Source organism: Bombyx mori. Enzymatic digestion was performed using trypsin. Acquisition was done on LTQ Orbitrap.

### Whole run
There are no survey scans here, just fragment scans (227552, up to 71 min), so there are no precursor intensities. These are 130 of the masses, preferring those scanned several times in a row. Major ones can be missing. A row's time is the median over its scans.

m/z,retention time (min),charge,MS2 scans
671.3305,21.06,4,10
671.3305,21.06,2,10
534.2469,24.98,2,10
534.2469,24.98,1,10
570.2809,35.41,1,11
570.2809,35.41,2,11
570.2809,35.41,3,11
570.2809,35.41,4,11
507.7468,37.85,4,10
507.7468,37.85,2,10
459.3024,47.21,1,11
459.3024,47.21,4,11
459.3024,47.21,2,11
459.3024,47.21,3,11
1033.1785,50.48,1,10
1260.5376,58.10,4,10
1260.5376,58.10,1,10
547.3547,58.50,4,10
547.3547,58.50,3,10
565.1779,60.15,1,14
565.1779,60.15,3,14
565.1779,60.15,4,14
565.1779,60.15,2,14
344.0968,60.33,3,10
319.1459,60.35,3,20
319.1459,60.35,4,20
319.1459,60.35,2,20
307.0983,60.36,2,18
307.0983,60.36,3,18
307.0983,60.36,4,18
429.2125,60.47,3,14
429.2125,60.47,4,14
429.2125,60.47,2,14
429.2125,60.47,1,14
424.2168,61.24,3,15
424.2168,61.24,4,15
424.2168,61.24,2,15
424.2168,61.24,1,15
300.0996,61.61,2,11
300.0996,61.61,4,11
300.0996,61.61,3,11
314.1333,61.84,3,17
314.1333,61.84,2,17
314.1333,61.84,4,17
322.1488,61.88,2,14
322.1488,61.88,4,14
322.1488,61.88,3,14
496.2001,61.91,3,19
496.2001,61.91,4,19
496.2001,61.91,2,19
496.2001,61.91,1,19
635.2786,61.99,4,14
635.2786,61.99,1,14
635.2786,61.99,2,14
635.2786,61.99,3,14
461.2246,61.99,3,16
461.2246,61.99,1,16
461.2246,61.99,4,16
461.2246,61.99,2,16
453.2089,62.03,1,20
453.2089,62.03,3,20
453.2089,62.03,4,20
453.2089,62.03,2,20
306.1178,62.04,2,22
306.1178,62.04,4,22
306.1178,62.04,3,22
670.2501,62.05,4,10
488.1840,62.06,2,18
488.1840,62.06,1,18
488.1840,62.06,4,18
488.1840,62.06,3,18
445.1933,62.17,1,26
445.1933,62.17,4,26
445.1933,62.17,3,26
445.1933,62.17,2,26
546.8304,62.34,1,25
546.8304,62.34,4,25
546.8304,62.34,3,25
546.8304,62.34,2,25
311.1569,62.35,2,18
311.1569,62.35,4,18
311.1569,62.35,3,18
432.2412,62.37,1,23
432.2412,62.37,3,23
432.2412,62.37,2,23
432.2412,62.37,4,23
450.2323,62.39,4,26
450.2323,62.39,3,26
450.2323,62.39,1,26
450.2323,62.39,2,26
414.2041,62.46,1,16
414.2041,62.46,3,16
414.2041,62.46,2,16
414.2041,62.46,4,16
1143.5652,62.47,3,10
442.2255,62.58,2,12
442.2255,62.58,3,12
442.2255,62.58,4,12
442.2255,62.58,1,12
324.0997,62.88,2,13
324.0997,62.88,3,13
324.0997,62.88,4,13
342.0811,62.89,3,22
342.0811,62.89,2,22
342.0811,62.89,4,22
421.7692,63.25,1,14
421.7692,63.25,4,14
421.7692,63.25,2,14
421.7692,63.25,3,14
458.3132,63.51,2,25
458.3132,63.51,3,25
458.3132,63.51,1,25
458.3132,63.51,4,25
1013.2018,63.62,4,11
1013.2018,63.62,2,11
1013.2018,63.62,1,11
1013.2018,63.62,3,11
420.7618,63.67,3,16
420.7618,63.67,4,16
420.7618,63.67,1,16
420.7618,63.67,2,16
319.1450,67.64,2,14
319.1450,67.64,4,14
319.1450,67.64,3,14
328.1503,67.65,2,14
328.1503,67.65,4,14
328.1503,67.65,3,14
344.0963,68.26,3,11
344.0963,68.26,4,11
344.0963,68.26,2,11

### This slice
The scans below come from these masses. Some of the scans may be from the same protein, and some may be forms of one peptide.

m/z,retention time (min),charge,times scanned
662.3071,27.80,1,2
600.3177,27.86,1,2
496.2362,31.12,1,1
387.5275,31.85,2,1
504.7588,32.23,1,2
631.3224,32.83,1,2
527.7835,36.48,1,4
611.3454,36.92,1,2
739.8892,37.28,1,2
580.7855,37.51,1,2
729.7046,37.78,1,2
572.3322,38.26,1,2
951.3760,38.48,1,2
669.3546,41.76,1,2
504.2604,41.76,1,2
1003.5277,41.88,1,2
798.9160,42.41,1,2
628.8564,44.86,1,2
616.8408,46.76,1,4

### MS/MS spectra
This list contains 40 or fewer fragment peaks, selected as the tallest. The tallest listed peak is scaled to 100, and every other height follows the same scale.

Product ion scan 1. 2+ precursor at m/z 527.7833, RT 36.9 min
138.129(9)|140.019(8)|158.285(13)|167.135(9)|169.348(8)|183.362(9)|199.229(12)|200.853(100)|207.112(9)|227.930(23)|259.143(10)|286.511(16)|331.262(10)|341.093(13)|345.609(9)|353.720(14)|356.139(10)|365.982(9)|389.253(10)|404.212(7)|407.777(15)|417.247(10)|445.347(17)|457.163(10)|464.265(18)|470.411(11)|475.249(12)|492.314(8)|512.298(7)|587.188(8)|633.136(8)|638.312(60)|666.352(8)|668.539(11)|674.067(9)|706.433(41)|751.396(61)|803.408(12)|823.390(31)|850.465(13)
Matched peaks:
404.212 → y4
475.249 → y5 +A
638.312 → y6 +Y
751.396 → y7 +I
850.465 → y8 +V
417.247 → b4
389.253 → a4
Proposed peptide: FGVIYAGAQ[+0.9840]K
ID confidence: 0.95
Protein: Phosphoserine aminotransferase (692964, Q2F5M8)

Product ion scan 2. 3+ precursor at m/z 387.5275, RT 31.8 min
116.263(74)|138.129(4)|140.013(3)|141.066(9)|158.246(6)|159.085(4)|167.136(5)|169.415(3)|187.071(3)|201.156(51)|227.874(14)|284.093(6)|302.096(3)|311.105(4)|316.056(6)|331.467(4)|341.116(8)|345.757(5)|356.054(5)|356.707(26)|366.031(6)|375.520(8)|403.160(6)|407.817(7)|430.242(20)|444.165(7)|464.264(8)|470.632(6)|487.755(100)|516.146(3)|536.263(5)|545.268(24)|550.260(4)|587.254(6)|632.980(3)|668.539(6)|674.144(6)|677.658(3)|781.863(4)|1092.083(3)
Matched peaks:
356.707 → y6++
430.242 → y7++ +F
487.755 → y8++ +D
545.268 → y9++ +D
187.071 → b2 +AD
302.096 → b3 +D
536.263 → y9-H2O++
Proposed peptide: ADDFSSLHLR
ID confidence: 0.90
Protein: Uncharacterized protein (101738880, A0A8R2R959)

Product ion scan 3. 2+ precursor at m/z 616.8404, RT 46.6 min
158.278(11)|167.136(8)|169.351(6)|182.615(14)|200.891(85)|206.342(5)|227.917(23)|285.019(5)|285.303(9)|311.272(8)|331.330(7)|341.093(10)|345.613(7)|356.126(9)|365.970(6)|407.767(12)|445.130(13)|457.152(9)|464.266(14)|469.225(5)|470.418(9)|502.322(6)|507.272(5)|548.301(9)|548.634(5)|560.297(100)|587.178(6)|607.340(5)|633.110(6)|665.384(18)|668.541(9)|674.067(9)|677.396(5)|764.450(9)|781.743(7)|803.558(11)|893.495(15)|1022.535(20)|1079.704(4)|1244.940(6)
Matched peaks:
502.322 → y4
665.384 → y5 +Y
764.450 → y6 +V
893.495 → y7 +E
1022.535 → y8 +E
560.297 → y9++ +P
469.225 → b4
Proposed peptide: LPEEVYEIIK
ID confidence: 0.99
Protein: Phosphoserine aminotransferase (692964, Q2F5M8)

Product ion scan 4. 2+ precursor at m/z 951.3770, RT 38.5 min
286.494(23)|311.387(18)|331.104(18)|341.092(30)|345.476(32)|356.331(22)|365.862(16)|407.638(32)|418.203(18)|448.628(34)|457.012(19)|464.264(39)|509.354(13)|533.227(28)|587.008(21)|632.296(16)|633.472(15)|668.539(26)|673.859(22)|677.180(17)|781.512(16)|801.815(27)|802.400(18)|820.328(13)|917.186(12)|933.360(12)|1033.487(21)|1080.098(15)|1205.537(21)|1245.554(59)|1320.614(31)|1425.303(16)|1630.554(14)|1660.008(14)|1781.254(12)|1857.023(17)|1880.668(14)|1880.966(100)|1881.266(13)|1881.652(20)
Matched peaks:
418.203 → y4
533.227 → y5 +D
632.296 → y6 +V
802.400 → y8 +GL
1033.487 → y11 +SGS
1205.537 → y13 +GD
820.328 → y17++
Proposed peptide: FDSAC[+58.0055]N[+0.9840]GDSGSGLVDGEGR
ID confidence: 0.85
Also possible: other (prob. 0.15)
Protein: Scolexin (100101171, Q1HPY5)

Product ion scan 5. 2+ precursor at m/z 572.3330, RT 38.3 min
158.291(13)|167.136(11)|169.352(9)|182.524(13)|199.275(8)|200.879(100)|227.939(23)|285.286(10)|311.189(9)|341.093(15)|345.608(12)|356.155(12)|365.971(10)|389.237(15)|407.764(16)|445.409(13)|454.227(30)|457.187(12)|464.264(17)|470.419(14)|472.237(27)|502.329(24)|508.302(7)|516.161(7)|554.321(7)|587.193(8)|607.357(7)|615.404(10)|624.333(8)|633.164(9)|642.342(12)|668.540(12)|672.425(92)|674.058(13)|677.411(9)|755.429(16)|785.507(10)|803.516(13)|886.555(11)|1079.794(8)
Matched peaks:
389.237 → y3 +Q[+0.9840]LK
615.404 → y5 +LI
672.425 → y6 +G
785.507 → y7 +L
886.555 → y8 +T
508.302 → y9++ +E
472.237 → b5
642.342 → b7 +GL
755.429 → b8 +I
454.227 → b5-H2O
624.333 → b7-H2O
Proposed peptide: GAETLGLIQ[+0.9840]LK
ID confidence: 0.95
Protein: Phosphoserine aminotransferase (692964, Q2F5M8)

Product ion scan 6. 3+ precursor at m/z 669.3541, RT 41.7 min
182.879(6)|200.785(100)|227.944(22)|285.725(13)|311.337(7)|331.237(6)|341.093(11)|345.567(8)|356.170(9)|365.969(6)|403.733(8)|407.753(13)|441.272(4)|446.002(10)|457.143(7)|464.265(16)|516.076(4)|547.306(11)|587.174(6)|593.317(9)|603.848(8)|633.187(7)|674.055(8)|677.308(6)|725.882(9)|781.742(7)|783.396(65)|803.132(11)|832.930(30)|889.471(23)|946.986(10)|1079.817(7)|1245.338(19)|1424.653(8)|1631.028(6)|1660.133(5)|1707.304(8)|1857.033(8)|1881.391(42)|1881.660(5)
Matched peaks:
403.733 → y8++
547.306 → y11++ +SLS
603.848 → y12++ +I
725.882 → y14++ +DQ[+0.9840]
783.396 → y15++ +D
832.930 → y16++ +V
889.471 → y17++ +L
593.317 → y17+++
946.986 → y18++ +D
441.272 → b4
Proposed peptide: IDLVDDQ[+0.9840]ISLSGPHGIIGR
ID confidence: 0.90
Protein: Superoxide dismutase [Cu-Zn] (ea4, Q4JHW1)

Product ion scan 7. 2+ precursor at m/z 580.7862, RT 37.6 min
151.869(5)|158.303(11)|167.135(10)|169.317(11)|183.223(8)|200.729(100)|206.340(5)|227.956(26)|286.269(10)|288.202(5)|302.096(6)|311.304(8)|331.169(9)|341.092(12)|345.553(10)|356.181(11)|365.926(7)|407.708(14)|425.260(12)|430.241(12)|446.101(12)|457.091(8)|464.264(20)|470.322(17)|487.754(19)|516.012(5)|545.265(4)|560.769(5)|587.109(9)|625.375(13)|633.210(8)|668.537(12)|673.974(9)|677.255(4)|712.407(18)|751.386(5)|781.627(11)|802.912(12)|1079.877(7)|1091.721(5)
Same neutral mass as scan 2, at another charge, but 6 min later. The peaks in common include that scan's b3, y7++, y8++ and y9++.
Matched peaks:
288.202 → y2 +LR
425.260 → y3 +H
625.375 → y5 +SL
712.407 → y6 +S
430.241 → y7++ +F
487.754 → y8++ +D
545.265 → y9++ +D
302.096 → b3 +ADD
Proposed peptide: ADDFSSLHLR
ID confidence: 0.99
Protein: Uncharacterized protein (101738880, A0A8R2R959)

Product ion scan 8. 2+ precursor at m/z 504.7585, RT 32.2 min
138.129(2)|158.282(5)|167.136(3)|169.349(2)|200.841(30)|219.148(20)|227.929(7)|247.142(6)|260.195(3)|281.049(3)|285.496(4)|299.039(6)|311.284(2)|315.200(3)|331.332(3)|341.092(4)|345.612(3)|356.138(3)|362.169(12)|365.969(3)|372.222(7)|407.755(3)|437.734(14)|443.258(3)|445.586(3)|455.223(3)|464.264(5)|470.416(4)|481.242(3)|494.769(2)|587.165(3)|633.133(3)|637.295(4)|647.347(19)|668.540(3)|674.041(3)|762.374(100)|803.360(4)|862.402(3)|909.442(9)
Matched peaks:
315.200 → y3 +PAK
372.222 → y4 +G
443.258 → y5 +A
647.347 → y7 +FG
762.374 → y8 +N[+0.9840]
909.442 → y9 +F
455.223 → y9++
247.142 → b2 +VF
362.169 → b3 +N[+0.9840]
637.295 → b6 +FGA
862.402 → b9 +GPA
219.148 → a2
Proposed peptide: VFN[+0.9840]FGAGPAK
ID confidence: 0.99
Protein: Phosphoserine aminotransferase (692964, Q2F5M8)

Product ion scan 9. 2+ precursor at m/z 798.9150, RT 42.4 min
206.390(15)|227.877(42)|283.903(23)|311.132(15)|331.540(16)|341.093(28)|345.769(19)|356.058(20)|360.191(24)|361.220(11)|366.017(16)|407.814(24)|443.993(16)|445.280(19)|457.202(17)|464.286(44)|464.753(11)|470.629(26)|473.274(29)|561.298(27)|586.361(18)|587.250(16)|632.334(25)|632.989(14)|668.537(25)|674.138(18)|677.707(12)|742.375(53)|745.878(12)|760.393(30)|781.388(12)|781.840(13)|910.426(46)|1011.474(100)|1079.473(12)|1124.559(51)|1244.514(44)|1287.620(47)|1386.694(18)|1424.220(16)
Matched peaks:
361.220 → y3 +VSR
561.298 → y5 +AE
632.334 → y6 +A
910.426 → y8 +DY
1011.474 → y9 +T
1124.559 → y10 +L
1287.620 → y11 +Y
1386.694 → y12 +V
742.375 → y13++ +P
473.274 → b4
586.361 → b5 +L
445.280 → a4
360.191 → int PVY
Proposed peptide: IPVYLTDYAAEVSR
ID confidence: 0.99
Protein: Uncharacterized protein (101738880, A0A8R2R959)

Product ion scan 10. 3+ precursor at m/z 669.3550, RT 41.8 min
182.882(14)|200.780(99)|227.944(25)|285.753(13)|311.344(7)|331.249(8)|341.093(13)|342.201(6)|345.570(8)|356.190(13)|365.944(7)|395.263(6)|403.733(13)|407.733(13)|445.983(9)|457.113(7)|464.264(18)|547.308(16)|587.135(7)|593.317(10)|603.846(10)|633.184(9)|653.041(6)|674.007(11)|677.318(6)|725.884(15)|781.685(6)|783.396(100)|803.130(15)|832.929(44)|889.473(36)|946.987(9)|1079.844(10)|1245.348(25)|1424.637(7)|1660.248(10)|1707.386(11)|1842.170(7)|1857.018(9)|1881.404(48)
Same precursor as scan 6 and at about the same time. Recurring here: that scan's y11++, y12++, y14++, y15++, y16++, y17++, y17+++ and y18++.
Matched peaks:
403.733 → y8++
547.308 → y11++ +SLS
603.846 → y12++ +I
725.884 → y14++ +DQ[+0.9840]
783.396 → y15++ +D
832.929 → y16++ +V
889.473 → y17++ +L
593.317 → y17+++
946.987 → y18++ +D
342.201 → b3 +IDL
Proposed peptide: IDLVDDQ[+0.9840]ISLSGPHGIIGR
ID confidence: 0.90
Protein: Superoxide dismutase [Cu-Zn] (ea4, Q4JHW1)

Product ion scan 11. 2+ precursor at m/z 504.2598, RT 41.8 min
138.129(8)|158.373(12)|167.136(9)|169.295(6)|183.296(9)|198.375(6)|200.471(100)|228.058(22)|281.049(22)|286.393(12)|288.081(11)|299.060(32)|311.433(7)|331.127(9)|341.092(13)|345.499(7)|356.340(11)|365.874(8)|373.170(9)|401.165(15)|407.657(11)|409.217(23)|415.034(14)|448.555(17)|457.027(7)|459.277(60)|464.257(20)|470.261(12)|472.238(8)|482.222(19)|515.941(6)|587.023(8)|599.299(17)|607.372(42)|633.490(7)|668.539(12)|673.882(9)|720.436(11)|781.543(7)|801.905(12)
Matched peaks: no assignments
Proposed peptide: not identified

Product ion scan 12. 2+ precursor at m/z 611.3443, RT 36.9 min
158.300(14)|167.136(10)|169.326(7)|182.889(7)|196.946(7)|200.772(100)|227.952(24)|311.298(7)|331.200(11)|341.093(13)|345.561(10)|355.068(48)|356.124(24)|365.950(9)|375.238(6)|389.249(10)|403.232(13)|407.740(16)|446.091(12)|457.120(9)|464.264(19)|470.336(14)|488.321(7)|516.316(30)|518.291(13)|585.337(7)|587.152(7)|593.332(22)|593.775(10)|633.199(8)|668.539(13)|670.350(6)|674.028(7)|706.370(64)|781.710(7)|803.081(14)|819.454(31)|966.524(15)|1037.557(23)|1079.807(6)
Matched peaks:
389.249 → y3 +TIR
518.291 → y4 +E
706.370 → y6 +ST
819.454 → y7 +L
966.524 → y8 +F
1037.557 → y9 +A
403.232 → b4
516.316 → b5 +L
585.337 → b6-H2O
375.238 → a4
488.321 → a5
Proposed peptide: AIAFLSTETIR
ID confidence: 0.99
Protein: Superoxide dismutase [Cu-Zn] (ea4, Q4JHW1)

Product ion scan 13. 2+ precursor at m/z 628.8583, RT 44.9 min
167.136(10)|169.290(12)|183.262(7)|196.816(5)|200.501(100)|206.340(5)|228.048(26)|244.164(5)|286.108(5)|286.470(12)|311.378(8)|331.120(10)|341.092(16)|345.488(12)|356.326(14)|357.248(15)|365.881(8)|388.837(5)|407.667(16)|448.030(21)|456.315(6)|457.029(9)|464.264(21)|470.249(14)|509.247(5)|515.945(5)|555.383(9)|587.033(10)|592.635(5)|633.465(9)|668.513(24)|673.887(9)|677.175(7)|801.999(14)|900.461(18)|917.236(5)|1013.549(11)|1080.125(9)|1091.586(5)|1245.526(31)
Matched peaks:
244.164 → y2 +PK
357.248 → y3 +L
456.315 → y4 +V
555.383 → y5 +V
900.461 → b9
1013.549 → b10 +L
Proposed peptide: GDQ[+0.9840]SSLIVVLPK
ID confidence: 0.60
Also possible: other (prob. 0.40)
Protein: Antichymotrypsin-2 (P80034), if the peptide is right

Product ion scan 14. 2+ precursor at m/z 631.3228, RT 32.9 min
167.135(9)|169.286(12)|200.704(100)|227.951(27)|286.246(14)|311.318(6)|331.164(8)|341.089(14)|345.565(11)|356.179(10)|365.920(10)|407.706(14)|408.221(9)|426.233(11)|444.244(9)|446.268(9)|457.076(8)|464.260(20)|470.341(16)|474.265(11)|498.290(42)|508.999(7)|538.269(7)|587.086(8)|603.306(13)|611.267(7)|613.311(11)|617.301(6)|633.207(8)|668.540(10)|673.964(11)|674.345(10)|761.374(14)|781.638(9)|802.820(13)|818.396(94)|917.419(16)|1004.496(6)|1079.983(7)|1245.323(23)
Matched peaks:
474.265 → y4
603.306 → y5 +E
674.345 → y6 +A
761.374 → y7 +S
818.396 → y8 +G
1004.496 → y10 +SV
538.269 → y11++ +A
444.244 → b5
426.233 → b5-H2O
Proposed peptide: VSASVGSAEGEIR
ID confidence: 0.99
Protein: Uncharacterized protein (101738880, A0A8R2R959)

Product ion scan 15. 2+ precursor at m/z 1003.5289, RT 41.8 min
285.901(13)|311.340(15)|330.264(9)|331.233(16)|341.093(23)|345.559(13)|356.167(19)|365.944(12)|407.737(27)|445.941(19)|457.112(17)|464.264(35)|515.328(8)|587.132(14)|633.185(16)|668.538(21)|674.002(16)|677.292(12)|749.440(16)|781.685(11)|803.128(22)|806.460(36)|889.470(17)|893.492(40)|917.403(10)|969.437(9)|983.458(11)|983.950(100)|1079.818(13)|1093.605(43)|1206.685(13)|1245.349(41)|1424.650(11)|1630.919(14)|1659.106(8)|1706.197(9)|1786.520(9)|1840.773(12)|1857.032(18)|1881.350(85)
Matched peaks:
515.328 → y5
749.440 → y7 +PH
806.460 → y8 +G
893.492 → y9 +S
1093.605 → y11 +SL
1206.685 → y12 +I
889.470 → y17++
983.458 → b9-NH3
Proposed peptide: IDLVDDQ[+0.9840]ISLSGPHGIIGR
ID confidence: 0.85
Also possible: other (prob. 0.15)
Protein: Superoxide dismutase [Cu-Zn] (ea4, Q4JHW1)

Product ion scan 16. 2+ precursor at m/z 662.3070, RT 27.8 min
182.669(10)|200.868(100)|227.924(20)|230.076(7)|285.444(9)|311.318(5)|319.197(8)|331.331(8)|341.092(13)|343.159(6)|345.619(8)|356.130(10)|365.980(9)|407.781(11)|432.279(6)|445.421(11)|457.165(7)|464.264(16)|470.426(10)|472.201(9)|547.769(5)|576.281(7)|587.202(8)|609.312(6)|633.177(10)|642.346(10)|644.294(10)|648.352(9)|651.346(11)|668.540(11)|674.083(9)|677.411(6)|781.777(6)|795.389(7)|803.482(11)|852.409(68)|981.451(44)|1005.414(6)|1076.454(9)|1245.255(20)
Matched peaks:
319.197 → y3 +ATK
432.279 → y4 +L
648.352 → y6 +SQ[+0.9840]
795.389 → y7 +M[+15.9949]
852.409 → y8 +G
981.451 → y9 +E
547.769 → y10++ +L
576.281 → y11++ +G
230.076 → b3 +N[+0.9840]GG
343.159 → b4 +L
472.201 → b5 +E
1005.414 → b10
1076.454 → b11 +A
Proposed peptide: N[+0.9840]GGLEGM[+15.9949]SQ[+0.9840]LATK
ID confidence: 0.98
Protein: Phosphoserine aminotransferase (692964, Q2F5M8)

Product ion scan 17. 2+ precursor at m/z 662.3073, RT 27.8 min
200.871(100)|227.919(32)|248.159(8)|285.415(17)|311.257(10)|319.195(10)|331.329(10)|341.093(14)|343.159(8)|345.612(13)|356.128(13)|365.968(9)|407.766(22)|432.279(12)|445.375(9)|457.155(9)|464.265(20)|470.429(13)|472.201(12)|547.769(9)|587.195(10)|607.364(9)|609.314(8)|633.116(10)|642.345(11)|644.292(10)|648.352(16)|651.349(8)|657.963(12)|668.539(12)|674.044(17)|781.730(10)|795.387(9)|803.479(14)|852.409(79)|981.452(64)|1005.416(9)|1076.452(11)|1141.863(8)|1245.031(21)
The same precursor as scan 16 and at about the same time. The peaks in common include scan 16's b11, y3, y4, y6, y7, y8, y9 and y10++.
Matched peaks:
248.159 → y2 +TK
319.195 → y3 +A
432.279 → y4 +L
648.352 → y6 +SQ[+0.9840]
795.387 → y7 +M[+15.9949]
852.409 → y8 +G
981.452 → y9 +E
547.769 → y10++ +L
343.159 → b4
472.201 → b5 +E
1005.416 → b10
1076.452 → b11 +A
Proposed peptide: N[+0.9840]GGLEGM[+15.9949]SQ[+0.9840]LATK
ID confidence: 0.95
Protein: Phosphoserine aminotransferase (692964, Q2F5M8)

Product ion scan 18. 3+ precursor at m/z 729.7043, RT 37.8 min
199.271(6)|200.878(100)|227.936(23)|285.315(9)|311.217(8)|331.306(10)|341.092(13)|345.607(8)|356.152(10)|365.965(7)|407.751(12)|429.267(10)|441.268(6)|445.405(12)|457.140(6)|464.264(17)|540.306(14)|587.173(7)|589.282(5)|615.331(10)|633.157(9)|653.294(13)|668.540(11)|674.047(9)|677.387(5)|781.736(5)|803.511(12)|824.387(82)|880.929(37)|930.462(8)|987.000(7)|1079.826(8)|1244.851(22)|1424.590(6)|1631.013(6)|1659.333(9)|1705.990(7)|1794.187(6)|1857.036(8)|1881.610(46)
Matched peaks:
589.282 → y5
824.387 → y14++
880.929 → y15++ +L
930.462 → y16++ +V
987.000 → y17++ +L
441.268 → int N[+0.9840]LVL
Proposed peptide: VN[+0.9840]LVLPPTDKYEDIPDQ[+0.9840]TK
ID confidence: 0.80
Also possible: other (prob. 0.20)
Protein: Phosphoserine aminotransferase (692964, Q2F5M8), if the peptide is right

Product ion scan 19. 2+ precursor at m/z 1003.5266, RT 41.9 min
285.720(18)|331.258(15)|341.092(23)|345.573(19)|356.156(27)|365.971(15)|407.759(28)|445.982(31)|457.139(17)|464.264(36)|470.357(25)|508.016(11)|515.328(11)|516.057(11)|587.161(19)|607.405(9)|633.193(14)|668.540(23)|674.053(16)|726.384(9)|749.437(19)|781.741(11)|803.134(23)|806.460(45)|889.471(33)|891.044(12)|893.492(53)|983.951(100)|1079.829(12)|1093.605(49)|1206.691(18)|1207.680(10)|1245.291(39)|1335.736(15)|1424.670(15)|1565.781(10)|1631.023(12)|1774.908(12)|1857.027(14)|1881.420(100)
The same precursor as scan 15 and at about the same time. Shared peaks include that scan's y5, y7, y8, y9, y11, y12 and y17++.
Matched peaks:
515.328 → y5
749.437 → y7 +PH
806.460 → y8 +G
893.492 → y9 +S
1093.605 → y11 +SL
1206.691 → y12 +I
1335.736 → y13 +Q[+0.9840]
1565.781 → y15 +DD
889.471 → y17++ +LV
1774.908 → b17
Proposed peptide: IDLVDDQ[+0.9840]ISLSGPHGIIGR
ID confidence: 0.98
Protein: Superoxide dismutase [Cu-Zn] (ea4, Q4JHW1)

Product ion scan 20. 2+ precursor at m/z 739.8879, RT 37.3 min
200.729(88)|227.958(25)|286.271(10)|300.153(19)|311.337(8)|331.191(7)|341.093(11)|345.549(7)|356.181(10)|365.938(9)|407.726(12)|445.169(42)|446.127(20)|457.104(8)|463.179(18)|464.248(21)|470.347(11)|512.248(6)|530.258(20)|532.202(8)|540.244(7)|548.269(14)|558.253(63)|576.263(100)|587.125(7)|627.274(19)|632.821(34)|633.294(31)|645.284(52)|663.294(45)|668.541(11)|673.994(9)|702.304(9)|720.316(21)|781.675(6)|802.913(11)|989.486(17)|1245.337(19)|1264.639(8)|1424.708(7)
Matched peaks:
1264.639 → y11
632.821 → y11++
548.269 → b5
530.258 → b5-H2O
Proposed peptide: TIFGEKDELVAEK
ID confidence: 0.60
Also possible: other (prob. 0.40)
Protein: Triosephosphate isomerase (Tpi, P82204), if the peptide is right

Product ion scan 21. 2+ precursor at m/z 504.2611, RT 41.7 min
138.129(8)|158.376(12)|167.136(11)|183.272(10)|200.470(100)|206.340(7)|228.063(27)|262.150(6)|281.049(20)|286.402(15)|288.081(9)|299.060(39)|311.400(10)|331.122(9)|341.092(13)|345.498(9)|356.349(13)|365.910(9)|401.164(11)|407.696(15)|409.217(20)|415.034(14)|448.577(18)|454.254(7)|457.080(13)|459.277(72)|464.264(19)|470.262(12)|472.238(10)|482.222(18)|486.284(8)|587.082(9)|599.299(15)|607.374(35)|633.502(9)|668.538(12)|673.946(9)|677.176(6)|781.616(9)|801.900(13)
Matched peaks:
262.150 → y2 +SR
409.217 → y3 +F
288.081 → b3 +N[+0.9840]GN[+0.9840]
401.164 → b4 +L
599.299 → b6 +VV
482.222 → b5-H2O
Proposed peptide: N[+0.9840]GN[+0.9840]LVVFSR
ID confidence: 0.50
Also possible: other (prob. 0.50)
Protein: Scolexin (100101171, Q1HPY5), if the peptide is right

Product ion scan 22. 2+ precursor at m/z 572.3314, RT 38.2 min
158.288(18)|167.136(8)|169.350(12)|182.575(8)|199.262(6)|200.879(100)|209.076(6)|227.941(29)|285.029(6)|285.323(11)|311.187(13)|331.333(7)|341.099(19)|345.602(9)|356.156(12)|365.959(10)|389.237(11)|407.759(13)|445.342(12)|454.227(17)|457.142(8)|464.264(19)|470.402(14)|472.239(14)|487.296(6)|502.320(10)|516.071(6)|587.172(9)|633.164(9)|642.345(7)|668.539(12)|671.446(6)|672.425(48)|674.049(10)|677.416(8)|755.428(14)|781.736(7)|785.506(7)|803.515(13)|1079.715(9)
The same precursor as scan 5 and at about the same time. The peaks in common include that scan's b5, b7, b8, y3, y6 and y7.
Matched peaks:
389.237 → y3 +Q[+0.9840]LK
502.320 → y4 +I
672.425 → y6 +GL
785.506 → y7 +L
472.239 → b5
642.345 → b7 +GL
755.428 → b8 +I
454.227 → b5-H2O
Proposed peptide: GAETLGLIQ[+0.9840]LK
ID confidence: 0.55
Also possible: other (prob. 0.45)
Protein: Phosphoserine aminotransferase (692964, Q2F5M8), if the peptide is right

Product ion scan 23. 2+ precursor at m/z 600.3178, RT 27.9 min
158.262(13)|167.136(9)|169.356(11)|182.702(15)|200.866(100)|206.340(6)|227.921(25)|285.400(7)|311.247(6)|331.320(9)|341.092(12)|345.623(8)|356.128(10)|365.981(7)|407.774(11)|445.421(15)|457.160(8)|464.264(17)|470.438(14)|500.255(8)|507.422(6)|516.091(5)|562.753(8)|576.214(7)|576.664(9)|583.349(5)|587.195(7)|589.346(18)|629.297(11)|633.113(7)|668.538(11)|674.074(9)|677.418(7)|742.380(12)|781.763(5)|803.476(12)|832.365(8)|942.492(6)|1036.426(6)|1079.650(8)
Matched peaks:
500.255 → y4
629.297 → y5 +E
742.380 → y6 +L
942.492 → y8 +SL
Proposed peptide: SGISLLETSHR
ID confidence: 0.80
Also possible: other (prob. 0.20)
Protein: Phosphoserine aminotransferase (692964, Q2F5M8), if the peptide is right

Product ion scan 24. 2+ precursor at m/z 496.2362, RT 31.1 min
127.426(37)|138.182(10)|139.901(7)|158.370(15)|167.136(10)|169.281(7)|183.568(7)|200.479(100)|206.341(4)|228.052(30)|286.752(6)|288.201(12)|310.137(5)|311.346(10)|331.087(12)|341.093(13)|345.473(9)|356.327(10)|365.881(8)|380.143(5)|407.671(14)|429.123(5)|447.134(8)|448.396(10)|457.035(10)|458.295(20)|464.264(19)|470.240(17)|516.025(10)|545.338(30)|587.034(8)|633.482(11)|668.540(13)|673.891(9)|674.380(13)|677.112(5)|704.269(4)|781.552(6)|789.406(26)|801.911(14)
Matched peaks:
288.201 → y2 +IR
545.338 → y5 +SGI
674.380 → y6 +Q[+0.9840]
789.406 → y7 +D
447.134 → b4
704.269 → b7 +SGI
429.123 → b4-H2O
Proposed peptide: SDDQ[+0.9840]SGIIR
ID confidence: 0.99
Protein: Scolexin (100101171, Q1HPY5)

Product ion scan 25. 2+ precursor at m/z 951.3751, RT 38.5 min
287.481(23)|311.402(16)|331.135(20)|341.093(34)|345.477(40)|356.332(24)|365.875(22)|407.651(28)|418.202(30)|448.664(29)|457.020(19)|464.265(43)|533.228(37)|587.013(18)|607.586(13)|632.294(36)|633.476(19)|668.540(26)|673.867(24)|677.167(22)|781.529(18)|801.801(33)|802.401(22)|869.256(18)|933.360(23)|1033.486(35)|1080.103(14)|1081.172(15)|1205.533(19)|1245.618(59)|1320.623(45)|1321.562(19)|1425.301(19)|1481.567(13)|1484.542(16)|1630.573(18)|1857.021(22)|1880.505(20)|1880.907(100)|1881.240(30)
The same precursor as scan 4 and at about the same time. Shared peaks include that scan's y4, y5, y6, y8, y11 and y13.
Matched peaks:
418.202 → y4
533.228 → y5 +D
632.294 → y6 +V
802.401 → y8 +GL
1033.486 → y11 +SGS
1205.533 → y13 +GD
1481.567 → y15 +C[+58.0055]N[+0.9840]
869.256 → b8
1484.542 → b15
Proposed peptide: FDSAC[+58.0055]N[+0.9840]GDSGSGLVDGEGR
ID confidence: 0.90
Protein: Scolexin (100101171, Q1HPY5)

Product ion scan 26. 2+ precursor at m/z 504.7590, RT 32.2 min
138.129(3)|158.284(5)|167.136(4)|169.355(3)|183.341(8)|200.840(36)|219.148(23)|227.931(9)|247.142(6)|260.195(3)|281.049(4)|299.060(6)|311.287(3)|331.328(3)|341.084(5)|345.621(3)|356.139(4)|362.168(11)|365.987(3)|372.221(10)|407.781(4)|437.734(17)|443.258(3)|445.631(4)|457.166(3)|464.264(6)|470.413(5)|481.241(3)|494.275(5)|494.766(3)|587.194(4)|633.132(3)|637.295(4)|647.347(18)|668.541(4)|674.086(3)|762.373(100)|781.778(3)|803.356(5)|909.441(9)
The same precursor as scan 8 and at about the same time. The peaks in common include scan 8's b2, b3, b6, y4, y5, y7, y8 and y9.
Matched peaks:
372.221 → y4
443.258 → y5 +A
647.347 → y7 +FG
762.373 → y8 +N[+0.9840]
909.441 → y9 +F
247.142 → b2 +VF
362.168 → b3 +N[+0.9840]
637.295 → b6 +FGA
219.148 → a2
Proposed peptide: VFN[+0.9840]FGAGPAK
ID confidence: 0.99
Protein: Phosphoserine aminotransferase (692964, Q2F5M8)

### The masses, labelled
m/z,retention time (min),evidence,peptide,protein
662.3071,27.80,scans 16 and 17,N[+0.9840]GGLEGM[+15.9949]SQ[+0.9840]LATK,Phosphoserine aminotransferase (Q2F5M8)
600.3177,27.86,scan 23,SGISLLETSHR (uncertain),"Phosphoserine aminotransferase (Q2F5M8), if the peptide is right"
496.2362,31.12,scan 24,SDDQ[+0.9840]SGIIR,Scolexin (Q1HPY5)
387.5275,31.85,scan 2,ADDFSSLHLR,Uncharacterized protein (A0A8R2R959)
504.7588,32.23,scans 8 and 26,VFN[+0.9840]FGAGPAK,Phosphoserine aminotransferase (Q2F5M8)
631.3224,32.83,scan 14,VSASVGSAEGEIR,Uncharacterized protein (A0A8R2R959)
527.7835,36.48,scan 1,FGVIYAGAQ[+0.9840]K,Phosphoserine aminotransferase (Q2F5M8)
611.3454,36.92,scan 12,AIAFLSTETIR,ea4
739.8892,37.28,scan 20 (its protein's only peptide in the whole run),TIFGEKDELVAEK (uncertain),"Tpi, if the peptide is right (rests on one peptide)"
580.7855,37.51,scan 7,ADDFSSLHLR,Uncharacterized protein (A0A8R2R959)
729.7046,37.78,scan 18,VN[+0.9840]LVLPPTDKYEDIPDQ[+0.9840]TK (uncertain),"Phosphoserine aminotransferase (Q2F5M8), if the peptide is right"
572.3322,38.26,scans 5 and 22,GAETLGLIQ[+0.9840]LK,Phosphoserine aminotransferase (Q2F5M8)
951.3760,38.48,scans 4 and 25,FDSAC[+58.0055]N[+0.9840]GDSGSGLVDGEGR,Scolexin (Q1HPY5)
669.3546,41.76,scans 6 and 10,IDLVDDQ[+0.9840]ISLSGPHGIIGR,ea4
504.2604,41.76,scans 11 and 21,N[+0.9840]GN[+0.9840]LVVFSR (only a guess),"Scolexin (Q1HPY5), if the peptide is right"
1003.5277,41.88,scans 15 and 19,IDLVDDQ[+0.9840]ISLSGPHGIIGR,ea4
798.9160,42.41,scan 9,IPVYLTDYAAEVSR,Uncharacterized protein (A0A8R2R959)
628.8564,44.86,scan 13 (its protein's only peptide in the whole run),GDQ[+0.9840]SSLIVVLPK (uncertain),"Antichymotrypsin-2 (P80034), if the peptide is right (rests on one peptide)"
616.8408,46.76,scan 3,LPEEVYEIIK,Phosphoserine aminotransferase (Q2F5M8)

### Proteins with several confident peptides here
- Scans 1, 3, 5, 8, 16, 17 and 26: 5 peptides of Phosphoserine aminotransferase (692964, Q2F5M8). These scans cover residues 4-23, 186-195, 256-268 and 317-327 of its 364 residues. Scans 18, 22 and 23 may belong here too.
- Scans 2, 7, 9 and 14: 3 peptides of Uncharacterized protein (101738880, A0A8R2R959). These scans cover residues 81-90, 108-120 and 191-204 of its 218 residues.
- Scans 4, 24 and 25: 2 peptides of Scolexin (100101171, Q1HPY5). These scans cover residues 99-107 and 226-244 of its 283 residues. Scan 21 may belong here too.
- Scans 6, 10, 12, 15 and 19: 2 peptides of Superoxide dismutase [Cu-Zn] (ea4, Q4JHW1). These scans cover residues 26-36 and 117-135 of its 172 residues.